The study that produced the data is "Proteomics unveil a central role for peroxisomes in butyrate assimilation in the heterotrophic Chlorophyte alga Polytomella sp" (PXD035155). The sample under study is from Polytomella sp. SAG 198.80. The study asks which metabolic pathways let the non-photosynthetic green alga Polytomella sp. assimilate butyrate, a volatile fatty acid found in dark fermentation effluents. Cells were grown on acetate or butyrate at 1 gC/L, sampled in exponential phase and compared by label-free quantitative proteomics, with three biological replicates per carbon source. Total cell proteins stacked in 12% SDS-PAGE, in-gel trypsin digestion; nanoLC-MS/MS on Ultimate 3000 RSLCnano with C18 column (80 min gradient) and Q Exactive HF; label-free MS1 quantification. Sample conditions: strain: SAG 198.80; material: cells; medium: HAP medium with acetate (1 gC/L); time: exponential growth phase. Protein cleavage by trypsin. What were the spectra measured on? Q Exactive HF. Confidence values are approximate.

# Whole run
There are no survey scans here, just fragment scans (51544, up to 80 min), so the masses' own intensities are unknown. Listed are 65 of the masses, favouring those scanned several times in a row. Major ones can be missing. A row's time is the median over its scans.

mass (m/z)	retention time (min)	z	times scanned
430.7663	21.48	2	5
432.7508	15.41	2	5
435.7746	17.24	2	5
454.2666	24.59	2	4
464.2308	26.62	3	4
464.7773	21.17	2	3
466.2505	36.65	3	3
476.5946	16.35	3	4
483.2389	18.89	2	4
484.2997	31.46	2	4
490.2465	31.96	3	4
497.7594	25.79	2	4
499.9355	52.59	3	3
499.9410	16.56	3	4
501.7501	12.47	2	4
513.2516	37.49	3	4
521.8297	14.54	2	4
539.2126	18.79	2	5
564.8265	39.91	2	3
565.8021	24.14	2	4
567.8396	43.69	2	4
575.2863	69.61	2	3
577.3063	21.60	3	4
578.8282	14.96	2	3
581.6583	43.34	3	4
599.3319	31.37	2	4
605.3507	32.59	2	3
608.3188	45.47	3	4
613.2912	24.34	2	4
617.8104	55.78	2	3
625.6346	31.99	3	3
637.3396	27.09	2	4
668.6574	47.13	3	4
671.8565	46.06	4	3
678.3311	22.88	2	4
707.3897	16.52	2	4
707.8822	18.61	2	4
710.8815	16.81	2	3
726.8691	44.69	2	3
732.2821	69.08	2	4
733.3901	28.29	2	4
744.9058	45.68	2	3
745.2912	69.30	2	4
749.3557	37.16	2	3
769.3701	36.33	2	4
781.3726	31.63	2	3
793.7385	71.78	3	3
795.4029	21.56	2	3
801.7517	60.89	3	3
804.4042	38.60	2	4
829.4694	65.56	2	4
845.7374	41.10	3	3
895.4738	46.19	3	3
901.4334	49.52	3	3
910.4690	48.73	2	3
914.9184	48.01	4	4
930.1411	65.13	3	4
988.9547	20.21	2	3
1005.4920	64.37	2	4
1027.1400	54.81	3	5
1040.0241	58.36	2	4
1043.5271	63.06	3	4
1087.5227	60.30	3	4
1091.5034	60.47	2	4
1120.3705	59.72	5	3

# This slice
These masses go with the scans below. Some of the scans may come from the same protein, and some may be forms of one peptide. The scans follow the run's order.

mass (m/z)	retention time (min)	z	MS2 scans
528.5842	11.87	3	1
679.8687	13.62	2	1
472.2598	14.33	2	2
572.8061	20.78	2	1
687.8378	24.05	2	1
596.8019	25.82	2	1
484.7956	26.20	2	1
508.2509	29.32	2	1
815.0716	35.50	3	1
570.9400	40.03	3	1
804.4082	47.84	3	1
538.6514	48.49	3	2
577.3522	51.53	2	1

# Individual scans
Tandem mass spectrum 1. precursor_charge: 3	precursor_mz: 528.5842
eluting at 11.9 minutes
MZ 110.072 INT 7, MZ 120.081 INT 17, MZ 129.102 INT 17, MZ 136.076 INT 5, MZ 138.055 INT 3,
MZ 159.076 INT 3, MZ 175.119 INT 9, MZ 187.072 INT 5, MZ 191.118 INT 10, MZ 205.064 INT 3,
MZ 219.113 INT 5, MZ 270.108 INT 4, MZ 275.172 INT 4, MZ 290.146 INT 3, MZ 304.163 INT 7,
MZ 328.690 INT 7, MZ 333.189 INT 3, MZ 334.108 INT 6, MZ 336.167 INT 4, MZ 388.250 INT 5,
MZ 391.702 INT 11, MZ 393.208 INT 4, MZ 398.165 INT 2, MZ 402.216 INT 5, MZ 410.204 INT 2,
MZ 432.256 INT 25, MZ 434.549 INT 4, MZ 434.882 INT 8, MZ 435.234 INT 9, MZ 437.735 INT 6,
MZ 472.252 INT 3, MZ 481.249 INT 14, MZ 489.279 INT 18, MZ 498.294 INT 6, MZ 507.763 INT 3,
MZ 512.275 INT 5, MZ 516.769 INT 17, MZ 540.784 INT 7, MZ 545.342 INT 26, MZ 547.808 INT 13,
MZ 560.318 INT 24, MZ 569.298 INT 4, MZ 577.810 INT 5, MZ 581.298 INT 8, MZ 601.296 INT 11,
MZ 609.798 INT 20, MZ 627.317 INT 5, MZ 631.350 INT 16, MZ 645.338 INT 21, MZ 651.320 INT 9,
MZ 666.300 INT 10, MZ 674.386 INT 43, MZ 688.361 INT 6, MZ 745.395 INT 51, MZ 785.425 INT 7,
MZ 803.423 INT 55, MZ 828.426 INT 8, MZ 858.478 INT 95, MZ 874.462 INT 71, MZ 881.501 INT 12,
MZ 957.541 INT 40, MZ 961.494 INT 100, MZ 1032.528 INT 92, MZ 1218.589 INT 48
Marked peaks:
y1: 175.119
y2: 304.163
y3: 432.256
y4: 545.342
y5: 674.386
y6: 803.423
y6^2+: 402.216
y7: 874.462
y7^2+: 437.735
y8: 961.494
y8^2+: 481.249
y9: 1032.528
y9^2+: 516.769
y10^2+: 581.298
y11: 1218.589
y11^2+: 609.798
b2: 219.113
y5-H2O^2+: 328.690
y6-H2O: 785.425
y6-H2O^2+: 393.208
y8-H2O^2+: 472.252
y9-H2O^2+: 507.763
y11-NH3^2+: 601.296
a2: 191.118
internal AS: 159.076
internal GE: 187.072
internal M[+15.9949]G: 205.064
internal M[+15.9949]GE: 334.108
imm. F: 120.081
Call: FAM[+15.9949]GEASAEELKER (prob. 0.99)

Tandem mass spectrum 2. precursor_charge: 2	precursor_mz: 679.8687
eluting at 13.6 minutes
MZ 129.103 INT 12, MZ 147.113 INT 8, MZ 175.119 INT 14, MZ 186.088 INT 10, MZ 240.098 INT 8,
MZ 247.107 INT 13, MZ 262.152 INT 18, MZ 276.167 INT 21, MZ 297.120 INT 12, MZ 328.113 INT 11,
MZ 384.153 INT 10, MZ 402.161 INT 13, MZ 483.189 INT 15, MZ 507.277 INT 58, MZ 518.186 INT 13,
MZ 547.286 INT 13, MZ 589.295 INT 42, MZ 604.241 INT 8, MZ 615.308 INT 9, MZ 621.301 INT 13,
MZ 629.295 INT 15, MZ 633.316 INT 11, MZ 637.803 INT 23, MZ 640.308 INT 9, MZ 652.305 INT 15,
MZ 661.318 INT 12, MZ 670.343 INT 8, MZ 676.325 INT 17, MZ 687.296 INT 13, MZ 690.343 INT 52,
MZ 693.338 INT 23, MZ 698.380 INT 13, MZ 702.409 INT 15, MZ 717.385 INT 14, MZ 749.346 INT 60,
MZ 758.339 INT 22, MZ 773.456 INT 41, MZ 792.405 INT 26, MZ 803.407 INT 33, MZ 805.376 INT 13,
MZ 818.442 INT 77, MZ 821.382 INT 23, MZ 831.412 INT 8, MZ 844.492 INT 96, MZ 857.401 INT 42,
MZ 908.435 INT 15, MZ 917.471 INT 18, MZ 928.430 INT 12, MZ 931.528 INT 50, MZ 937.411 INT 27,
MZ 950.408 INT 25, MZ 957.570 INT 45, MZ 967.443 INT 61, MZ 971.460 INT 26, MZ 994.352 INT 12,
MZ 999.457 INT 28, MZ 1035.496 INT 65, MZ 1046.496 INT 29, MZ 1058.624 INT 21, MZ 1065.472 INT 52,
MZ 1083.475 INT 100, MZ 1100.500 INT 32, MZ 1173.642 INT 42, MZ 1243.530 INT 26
Marked peaks:
y1: 147.113
y6: 702.409
y7: 773.456
y8: 844.492
y9: 957.570
y10: 1058.624
y11: 1173.642
b2: 186.088
b4: 402.161
y1-H2O: 129.103
b4-H2O: 384.153
Call: NADTLAALNKAEK (prob. 0.99)

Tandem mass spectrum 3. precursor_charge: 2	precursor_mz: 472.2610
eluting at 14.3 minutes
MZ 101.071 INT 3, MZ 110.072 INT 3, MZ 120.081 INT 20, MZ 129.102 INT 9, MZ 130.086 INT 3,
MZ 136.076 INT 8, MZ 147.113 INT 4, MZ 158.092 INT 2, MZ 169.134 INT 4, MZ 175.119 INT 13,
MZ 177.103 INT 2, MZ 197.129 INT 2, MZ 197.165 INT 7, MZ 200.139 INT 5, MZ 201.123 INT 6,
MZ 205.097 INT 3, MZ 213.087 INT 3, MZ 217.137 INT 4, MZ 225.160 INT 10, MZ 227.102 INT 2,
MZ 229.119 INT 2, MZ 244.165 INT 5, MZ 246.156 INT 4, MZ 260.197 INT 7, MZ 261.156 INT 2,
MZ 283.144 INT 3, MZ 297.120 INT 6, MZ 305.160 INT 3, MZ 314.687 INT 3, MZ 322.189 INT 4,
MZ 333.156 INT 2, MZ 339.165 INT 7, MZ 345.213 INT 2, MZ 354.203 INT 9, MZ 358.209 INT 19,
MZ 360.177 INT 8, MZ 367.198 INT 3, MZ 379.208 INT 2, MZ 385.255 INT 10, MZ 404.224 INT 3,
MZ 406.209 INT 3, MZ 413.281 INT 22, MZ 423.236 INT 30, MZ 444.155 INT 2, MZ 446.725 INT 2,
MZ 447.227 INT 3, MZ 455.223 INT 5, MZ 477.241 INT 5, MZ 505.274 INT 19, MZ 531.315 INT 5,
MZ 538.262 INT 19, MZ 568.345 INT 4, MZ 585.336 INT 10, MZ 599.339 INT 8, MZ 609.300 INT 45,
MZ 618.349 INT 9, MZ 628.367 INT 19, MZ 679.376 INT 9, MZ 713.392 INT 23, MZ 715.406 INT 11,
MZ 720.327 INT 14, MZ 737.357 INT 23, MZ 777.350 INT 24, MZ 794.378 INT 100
Marked peaks:
y1: 175.119
y2: 246.156
y4: 404.224
y5: 505.274
y6: 618.349
y7: 715.406
y7^2+: 358.209
b2: 229.119
y1-NH3: 158.092
a2: 201.123
Call: LDPITASAR (prob. 0.90)

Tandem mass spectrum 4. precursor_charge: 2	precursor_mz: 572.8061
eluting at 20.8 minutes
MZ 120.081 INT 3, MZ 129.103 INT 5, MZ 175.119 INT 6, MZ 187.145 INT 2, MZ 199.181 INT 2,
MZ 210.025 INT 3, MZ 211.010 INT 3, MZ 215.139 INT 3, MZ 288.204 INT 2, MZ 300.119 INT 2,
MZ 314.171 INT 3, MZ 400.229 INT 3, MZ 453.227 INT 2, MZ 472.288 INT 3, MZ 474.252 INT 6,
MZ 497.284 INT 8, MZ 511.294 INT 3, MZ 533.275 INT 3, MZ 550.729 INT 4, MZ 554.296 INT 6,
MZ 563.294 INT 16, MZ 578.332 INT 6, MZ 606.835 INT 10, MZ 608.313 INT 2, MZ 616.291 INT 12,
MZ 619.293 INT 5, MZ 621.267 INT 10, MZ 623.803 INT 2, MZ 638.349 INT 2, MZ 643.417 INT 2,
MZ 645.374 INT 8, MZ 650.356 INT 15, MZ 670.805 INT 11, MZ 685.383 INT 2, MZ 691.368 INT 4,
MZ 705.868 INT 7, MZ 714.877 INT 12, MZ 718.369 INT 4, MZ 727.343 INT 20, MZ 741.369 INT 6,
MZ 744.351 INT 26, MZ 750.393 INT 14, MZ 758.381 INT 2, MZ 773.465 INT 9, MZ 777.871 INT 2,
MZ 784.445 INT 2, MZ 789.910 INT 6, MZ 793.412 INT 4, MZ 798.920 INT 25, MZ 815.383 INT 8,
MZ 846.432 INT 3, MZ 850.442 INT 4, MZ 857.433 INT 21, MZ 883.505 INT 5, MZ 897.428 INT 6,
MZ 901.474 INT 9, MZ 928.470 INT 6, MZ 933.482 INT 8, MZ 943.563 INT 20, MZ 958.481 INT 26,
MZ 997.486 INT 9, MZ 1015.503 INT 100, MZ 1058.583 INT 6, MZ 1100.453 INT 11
Marked peaks:
y1: 175.119
y3: 453.227
y4: 616.291
y5: 744.351
y6: 857.433
y7: 958.481
y8: 1015.503
y8-H2O: 997.486
parent-H2O^2+: 563.294
internal TL-CO: 187.145
internal TL: 215.139
imm. F: 120.081
Call: KGTLQYFMR at M+1 (prob. 0.99)

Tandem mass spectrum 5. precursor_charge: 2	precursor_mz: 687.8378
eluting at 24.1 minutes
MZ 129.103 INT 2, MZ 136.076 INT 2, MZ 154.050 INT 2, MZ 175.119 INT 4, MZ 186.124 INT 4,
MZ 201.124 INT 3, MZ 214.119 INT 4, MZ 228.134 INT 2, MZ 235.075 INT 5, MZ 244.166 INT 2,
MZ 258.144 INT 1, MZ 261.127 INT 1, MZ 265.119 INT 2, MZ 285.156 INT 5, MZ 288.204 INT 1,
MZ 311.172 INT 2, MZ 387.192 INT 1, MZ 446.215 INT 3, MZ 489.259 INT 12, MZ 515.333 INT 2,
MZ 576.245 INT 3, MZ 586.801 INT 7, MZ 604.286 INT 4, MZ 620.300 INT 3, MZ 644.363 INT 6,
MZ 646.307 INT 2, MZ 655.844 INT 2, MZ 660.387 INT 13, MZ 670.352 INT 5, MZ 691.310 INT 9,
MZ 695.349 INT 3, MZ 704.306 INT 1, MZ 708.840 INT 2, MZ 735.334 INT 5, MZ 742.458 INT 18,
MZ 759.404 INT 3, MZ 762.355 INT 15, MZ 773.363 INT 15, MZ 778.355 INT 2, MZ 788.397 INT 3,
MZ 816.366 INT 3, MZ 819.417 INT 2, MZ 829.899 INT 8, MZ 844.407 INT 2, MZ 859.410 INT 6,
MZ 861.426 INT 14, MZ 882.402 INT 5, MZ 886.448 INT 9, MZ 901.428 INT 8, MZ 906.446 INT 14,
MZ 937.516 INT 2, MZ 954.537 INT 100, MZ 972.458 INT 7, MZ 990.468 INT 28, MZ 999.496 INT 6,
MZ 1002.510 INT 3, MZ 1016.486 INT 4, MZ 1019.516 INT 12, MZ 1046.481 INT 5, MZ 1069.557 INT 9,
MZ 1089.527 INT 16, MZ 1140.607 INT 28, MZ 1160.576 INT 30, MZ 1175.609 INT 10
Marked peaks:
y1: 175.119
y2: 288.204
y4: 515.333
y6: 742.458
y8: 954.537
y9: 1069.557
y10: 1140.607
b2: 235.075
y8-NH3: 937.516
parent-CH4SO^2+: 655.844
Call: SM[+15.9949]ADPDVQNILR (prob. 0.99)

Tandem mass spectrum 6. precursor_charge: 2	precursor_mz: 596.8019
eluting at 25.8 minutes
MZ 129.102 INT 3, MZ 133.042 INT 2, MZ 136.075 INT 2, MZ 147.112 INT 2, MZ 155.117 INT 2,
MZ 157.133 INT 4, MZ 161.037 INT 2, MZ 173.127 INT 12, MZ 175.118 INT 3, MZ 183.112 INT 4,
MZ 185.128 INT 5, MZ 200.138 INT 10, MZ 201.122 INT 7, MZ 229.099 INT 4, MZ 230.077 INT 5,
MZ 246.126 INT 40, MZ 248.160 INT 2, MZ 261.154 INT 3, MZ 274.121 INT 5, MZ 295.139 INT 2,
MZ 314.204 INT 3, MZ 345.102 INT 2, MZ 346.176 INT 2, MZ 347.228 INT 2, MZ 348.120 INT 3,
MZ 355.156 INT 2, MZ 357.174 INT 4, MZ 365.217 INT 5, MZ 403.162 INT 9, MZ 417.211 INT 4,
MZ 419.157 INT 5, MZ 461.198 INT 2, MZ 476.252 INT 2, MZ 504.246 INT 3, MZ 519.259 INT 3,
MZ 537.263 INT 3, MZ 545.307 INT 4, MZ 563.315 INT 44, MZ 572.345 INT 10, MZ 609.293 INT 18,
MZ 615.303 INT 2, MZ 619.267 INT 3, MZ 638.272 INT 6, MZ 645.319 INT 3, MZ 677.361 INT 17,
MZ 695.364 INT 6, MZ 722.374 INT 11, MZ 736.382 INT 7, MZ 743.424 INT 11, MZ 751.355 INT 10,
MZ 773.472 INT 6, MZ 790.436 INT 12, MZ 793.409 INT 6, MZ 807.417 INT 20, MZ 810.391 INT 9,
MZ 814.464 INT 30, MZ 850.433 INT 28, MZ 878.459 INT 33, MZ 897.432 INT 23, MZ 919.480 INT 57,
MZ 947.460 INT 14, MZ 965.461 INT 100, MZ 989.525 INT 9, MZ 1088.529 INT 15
Marked peaks:
y1: 147.112
y3: 365.217
y5: 563.315
y6: 677.361
y7: 790.436
y8: 919.480
b2: 274.121
b3: 403.162
y1-H2O: 129.102
y2-H2O: 200.138
y2-NH3: 201.122
y5-H2O: 545.307
a1: 133.042
a2: 246.126
internal PTF: 346.176
internal ELN: 357.174
internal PTFA: 417.211
Call: C[+57.0215]IELNPTFAK (prob. 0.99)

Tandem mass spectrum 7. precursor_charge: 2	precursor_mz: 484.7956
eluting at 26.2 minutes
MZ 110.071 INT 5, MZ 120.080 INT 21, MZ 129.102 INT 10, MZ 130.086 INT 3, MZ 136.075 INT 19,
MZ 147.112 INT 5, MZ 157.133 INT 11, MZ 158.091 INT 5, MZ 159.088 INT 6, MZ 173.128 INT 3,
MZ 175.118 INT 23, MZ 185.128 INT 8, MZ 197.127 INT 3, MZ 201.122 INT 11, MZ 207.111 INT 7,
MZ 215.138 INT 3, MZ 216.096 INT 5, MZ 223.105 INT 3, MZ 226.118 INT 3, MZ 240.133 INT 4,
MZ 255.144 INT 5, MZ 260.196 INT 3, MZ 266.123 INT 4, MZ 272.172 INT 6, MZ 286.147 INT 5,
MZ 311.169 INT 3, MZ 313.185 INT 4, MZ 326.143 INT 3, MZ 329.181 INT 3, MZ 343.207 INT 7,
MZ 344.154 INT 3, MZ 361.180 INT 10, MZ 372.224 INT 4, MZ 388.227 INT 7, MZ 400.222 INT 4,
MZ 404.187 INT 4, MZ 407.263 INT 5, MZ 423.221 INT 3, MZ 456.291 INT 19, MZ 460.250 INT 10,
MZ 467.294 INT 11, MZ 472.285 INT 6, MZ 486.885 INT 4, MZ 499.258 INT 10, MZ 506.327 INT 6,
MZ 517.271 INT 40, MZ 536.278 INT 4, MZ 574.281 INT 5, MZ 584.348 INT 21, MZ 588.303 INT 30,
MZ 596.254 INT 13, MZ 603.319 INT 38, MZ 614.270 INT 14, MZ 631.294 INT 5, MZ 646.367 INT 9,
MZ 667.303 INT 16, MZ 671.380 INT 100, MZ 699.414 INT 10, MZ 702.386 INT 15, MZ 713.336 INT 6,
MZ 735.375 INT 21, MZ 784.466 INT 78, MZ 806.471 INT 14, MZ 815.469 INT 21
Marked peaks:
y1: 175.118
y2: 272.172
y3: 343.207
y4: 456.291
y5: 584.348
y6: 671.380
y7: 784.466
b2: 185.128
y1-NH3: 158.091
y2-NH3: 255.144
a2: 157.133
internal LSQ-H2O: 311.169
internal QLA: 313.185
internal LSQ: 329.181
Call: ALLSQLAPR (prob. 0.99)

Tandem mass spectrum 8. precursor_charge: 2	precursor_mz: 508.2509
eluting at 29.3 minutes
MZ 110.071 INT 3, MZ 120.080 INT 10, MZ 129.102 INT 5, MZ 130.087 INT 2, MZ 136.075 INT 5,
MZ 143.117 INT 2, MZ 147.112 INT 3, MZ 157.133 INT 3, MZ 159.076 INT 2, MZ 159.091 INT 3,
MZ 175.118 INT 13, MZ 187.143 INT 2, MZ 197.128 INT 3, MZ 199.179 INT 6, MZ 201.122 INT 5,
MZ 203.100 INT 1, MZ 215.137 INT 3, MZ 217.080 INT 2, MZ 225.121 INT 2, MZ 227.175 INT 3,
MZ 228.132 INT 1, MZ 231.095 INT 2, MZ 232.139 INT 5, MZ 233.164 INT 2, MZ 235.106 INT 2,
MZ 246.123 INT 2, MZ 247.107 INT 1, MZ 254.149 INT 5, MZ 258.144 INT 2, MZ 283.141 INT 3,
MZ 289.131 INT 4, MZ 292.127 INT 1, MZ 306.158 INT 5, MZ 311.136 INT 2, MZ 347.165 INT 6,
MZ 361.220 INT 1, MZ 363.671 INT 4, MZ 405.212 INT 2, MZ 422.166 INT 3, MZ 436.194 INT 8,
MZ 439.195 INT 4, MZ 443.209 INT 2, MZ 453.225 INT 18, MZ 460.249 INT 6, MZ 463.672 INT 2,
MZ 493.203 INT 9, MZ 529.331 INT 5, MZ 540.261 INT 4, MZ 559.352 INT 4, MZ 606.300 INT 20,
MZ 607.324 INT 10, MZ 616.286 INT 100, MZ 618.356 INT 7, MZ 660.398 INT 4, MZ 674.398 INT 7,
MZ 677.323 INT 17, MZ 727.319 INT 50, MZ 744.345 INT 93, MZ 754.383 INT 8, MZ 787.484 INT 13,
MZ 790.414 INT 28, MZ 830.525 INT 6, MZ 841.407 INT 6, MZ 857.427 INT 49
Marked peaks:
y1: 175.118
y2: 306.158
y3: 453.225
y4: 616.286
y5: 744.345
y6: 857.427
b2: 159.076
y2-NH3: 289.131
y3-NH3: 436.194
y5-NH3: 727.319
b3-H2O: 254.149
internal TL-CO: 187.143
internal TL-H2O: 197.128
internal TL: 215.137
internal YF-CO: 283.141
internal QY: 292.127
internal YF: 311.136
internal LQY: 405.212
internal QYF: 439.195
imm. F: 120.080
imm. Y: 136.075
Call: GTLQYFMR (prob. 0.99)

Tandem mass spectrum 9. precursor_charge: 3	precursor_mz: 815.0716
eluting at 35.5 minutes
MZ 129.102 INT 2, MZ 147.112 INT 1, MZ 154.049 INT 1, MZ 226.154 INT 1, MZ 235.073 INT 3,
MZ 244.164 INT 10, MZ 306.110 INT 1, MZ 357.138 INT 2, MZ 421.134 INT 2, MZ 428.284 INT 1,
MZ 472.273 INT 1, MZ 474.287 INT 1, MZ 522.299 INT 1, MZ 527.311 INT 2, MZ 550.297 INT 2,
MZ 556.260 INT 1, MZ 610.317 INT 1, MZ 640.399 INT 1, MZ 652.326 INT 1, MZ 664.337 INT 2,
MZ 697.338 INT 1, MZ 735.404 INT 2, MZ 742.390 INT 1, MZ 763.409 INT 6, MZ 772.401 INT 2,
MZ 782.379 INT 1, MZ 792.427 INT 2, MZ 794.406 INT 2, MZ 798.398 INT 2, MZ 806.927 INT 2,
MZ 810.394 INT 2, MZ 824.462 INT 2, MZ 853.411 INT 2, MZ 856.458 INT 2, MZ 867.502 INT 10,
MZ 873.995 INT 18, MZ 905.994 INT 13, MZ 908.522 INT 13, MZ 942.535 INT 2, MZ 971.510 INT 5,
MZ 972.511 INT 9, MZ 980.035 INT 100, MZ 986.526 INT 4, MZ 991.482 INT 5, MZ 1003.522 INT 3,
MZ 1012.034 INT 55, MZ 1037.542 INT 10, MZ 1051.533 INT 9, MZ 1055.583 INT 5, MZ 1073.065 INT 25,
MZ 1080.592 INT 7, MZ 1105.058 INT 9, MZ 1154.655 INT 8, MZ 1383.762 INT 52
Marked peaks:
y8: 972.511
y12^2+: 735.404
y13^2+: 792.427
y14^2+: 856.458
y15^2+: 905.994
y17^2+: 1012.034
y19^2+: 1105.058
b2: 235.073
b3: 306.110
b4: 421.134
y8-CH4SO: 908.522
y14-CH4SO^2+: 824.462
y15-CH4SO^2+: 873.995
y17-CH4SO^2+: 980.035
y17-NH3^2+: 1003.522
y19-CH4SO^2+: 1073.065
b4-CH4SO: 357.138
Call: SM[+15.9949]ADPDVQNILRDPVM[+15.9949]QNVLR (prob. 0.90)

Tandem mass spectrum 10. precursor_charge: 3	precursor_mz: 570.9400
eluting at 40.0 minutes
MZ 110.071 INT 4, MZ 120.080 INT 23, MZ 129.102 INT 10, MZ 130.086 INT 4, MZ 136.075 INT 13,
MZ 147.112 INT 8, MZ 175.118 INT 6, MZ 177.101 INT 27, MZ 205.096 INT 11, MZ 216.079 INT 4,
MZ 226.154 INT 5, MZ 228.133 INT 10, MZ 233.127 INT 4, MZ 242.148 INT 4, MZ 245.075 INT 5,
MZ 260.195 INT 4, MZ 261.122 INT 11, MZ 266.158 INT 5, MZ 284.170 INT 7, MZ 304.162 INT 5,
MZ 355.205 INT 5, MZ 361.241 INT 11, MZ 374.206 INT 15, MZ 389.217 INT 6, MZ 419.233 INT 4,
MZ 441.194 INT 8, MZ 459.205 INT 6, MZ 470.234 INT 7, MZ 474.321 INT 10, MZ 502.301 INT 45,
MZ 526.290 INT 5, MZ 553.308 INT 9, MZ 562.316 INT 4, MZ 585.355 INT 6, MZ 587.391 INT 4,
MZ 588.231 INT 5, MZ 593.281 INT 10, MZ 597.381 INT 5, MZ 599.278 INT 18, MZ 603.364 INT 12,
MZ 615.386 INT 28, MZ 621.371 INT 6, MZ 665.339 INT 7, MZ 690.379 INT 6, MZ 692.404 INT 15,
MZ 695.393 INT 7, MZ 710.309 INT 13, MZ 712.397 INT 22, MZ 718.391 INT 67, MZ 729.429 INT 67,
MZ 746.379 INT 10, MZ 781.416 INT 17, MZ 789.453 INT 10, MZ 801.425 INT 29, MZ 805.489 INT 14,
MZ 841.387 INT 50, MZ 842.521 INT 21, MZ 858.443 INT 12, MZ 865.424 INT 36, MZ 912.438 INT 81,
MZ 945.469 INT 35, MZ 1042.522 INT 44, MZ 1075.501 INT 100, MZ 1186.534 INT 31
Marked peaks:
y1: 147.112
y2: 284.170
y3: 355.205
y4: 470.234
y5: 599.278
y8: 912.438
y9: 1075.501
b2: 205.096
y1-H2O: 129.102
y1-NH3: 130.086
y2-H2O: 266.158
y6-H2O: 710.309
y10-NH3: 1186.534
y10-H2O^2+: 593.281
a2: 177.101
internal GFV: 304.162
imm. H: 110.071
imm. F: 120.080
imm. Y: 136.075
Call: GFGFVQYALEEDAHK (prob. 0.99)

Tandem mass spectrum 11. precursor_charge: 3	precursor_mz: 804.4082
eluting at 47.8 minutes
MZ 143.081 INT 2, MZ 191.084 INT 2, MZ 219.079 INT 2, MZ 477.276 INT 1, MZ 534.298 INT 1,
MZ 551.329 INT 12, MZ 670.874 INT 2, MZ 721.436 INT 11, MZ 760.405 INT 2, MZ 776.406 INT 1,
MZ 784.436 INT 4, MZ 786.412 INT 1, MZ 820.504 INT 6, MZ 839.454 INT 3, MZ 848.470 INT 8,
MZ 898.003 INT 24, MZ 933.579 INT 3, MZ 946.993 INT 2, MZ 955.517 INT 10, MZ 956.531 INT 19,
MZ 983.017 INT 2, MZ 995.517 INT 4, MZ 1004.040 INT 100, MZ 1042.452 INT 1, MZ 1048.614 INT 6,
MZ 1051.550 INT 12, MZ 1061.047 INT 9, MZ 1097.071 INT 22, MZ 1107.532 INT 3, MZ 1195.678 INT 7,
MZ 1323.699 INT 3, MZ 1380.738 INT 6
Marked peaks:
y6: 760.405
y8: 956.531
y11^2+: 670.874
y13^2+: 784.436
y14^2+: 848.470
y15^2+: 898.003
y16^2+: 955.517
y17^2+: 1004.040
y19^2+: 1097.071
b2: 219.079
y14-H2O^2+: 839.454
y16-NH3^2+: 946.993
y17-NH3^2+: 995.517
a2: 191.084
Call: SMADPDVQNILRDPVMQNVLR (prob. 0.90)

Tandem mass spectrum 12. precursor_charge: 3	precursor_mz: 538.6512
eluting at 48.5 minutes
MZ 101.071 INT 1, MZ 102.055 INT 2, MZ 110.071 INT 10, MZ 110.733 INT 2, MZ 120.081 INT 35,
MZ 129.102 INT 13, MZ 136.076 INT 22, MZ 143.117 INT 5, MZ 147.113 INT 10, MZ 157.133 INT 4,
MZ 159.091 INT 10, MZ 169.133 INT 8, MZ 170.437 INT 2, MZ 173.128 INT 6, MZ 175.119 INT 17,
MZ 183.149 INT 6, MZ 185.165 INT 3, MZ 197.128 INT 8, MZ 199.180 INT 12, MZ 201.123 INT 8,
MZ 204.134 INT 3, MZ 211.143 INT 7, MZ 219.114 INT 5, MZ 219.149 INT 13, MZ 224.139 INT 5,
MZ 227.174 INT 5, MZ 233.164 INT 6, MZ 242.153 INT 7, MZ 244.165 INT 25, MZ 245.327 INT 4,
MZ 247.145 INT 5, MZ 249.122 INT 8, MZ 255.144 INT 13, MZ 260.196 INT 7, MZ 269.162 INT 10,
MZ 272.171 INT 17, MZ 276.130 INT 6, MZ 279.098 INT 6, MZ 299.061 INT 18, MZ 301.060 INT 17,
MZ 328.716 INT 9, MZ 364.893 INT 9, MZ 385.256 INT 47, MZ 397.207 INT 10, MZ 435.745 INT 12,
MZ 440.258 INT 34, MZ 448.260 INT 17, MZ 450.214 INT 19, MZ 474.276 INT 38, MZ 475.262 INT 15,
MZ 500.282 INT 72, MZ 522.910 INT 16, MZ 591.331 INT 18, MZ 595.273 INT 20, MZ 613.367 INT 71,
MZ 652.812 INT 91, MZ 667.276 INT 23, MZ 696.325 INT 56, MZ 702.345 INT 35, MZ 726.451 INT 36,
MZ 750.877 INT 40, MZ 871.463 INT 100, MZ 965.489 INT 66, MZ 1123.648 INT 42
Marked peaks:
y1: 175.119
y2: 272.171
y3: 385.256
y4: 500.282
y5: 613.367
y6: 726.451
b2: 242.153
y2-NH3: 255.144
b2-H2O: 224.139
b4-NH3: 475.262
b8-NH3: 871.463
b8-H2O^2+: 435.745
a1: 101.071
internal PLAD: 397.207
imm. H: 110.071
Call: QIIHPLADLLDIPR (prob. 0.99)

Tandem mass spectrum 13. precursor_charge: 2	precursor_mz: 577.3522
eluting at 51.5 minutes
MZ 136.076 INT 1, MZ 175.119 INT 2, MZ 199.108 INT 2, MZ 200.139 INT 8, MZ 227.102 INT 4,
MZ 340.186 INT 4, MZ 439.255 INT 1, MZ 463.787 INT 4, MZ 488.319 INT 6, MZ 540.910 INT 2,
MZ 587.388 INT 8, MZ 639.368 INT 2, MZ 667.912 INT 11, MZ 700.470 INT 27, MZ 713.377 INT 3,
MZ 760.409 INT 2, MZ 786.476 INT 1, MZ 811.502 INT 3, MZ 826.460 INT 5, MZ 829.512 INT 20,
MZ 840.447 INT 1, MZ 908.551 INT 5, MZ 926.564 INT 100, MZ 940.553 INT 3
Marked peaks:
y1: 175.119
y4: 488.319
y5: 587.388
y6: 700.470
y7: 829.512
y8: 926.564
y8^2+: 463.787
y7-H2O: 811.502
y8-H2O: 908.551
a2: 200.139
internal PE-CO: 199.108
internal PE: 227.102
internal IPE: 340.186
internal PELV: 439.255
internal PELVSL: 639.368
Call: NIPELVSLLR (prob. 0.99)

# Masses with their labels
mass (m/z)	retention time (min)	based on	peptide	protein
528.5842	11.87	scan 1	FAM[+15.9949]GEASAEELKER	STI1 domain-containing protein (A0A7S0VN33)
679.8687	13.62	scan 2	NADTLAALNKAEK	STI1 domain-containing protein (A0A7S0VN33)
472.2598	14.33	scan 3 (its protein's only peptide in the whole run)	LDPITASAR	Alpha-1,6-glucosidases pullulanase-type C-terminal domain-containing protein (A0A7S0UVW4) (rests on one peptide)
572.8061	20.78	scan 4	KGTLQYFMR at M+1	STI1 domain-containing protein (A0A7S0VN33)
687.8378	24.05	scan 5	SM[+15.9949]ADPDVQNILR	STI1 domain-containing protein (A0A7S0VN33)
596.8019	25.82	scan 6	C[+57.0215]IELNPTFAK	STI1 domain-containing protein (A0A7S0VN33)
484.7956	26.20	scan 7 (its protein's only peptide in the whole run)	ALLSQLAPR	Uncharacterized protein (A0A7S0V0X5) (rests on one peptide)
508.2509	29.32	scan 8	GTLQYFMR	STI1 domain-containing protein (A0A7S0VN33)
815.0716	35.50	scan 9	SM[+15.9949]ADPDVQNILRDPVM[+15.9949]QNVLR	STI1 domain-containing protein (A0A7S0VN33)
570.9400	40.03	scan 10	GFGFVQYALEEDAHK	RRM domain-containing protein (A0A7S0YH49)
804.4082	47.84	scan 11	SMADPDVQNILRDPVMQNVLR	STI1 domain-containing protein (A0A7S0VN33)
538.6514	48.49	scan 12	QIIHPLADLLDIPR	phosphoserine phosphatase (A0A7S0V9Q1)
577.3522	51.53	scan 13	NIPELVSLLR	phosphoserine phosphatase (A0A7S0V9Q1)

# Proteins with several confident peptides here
- Scans 1, 2, 4, 5, 6, 8, 9 and 11: 7 peptides of STI1 domain-containing protein (PPAR00522_LOCUS22116, A0A7S0VN33, Polytomella parva). These scans cover residues 374-386, 467-476, 481-489, 525-538 and 542-562 of its 596 residues.
- Scans 12 and 13: 2 peptides of phosphoserine phosphatase (PPAR00522_LOCUS17024, A0A7S0V9Q1, Polytomella parva). These scans cover residues 129-138 and 153-166 of its 266 residues.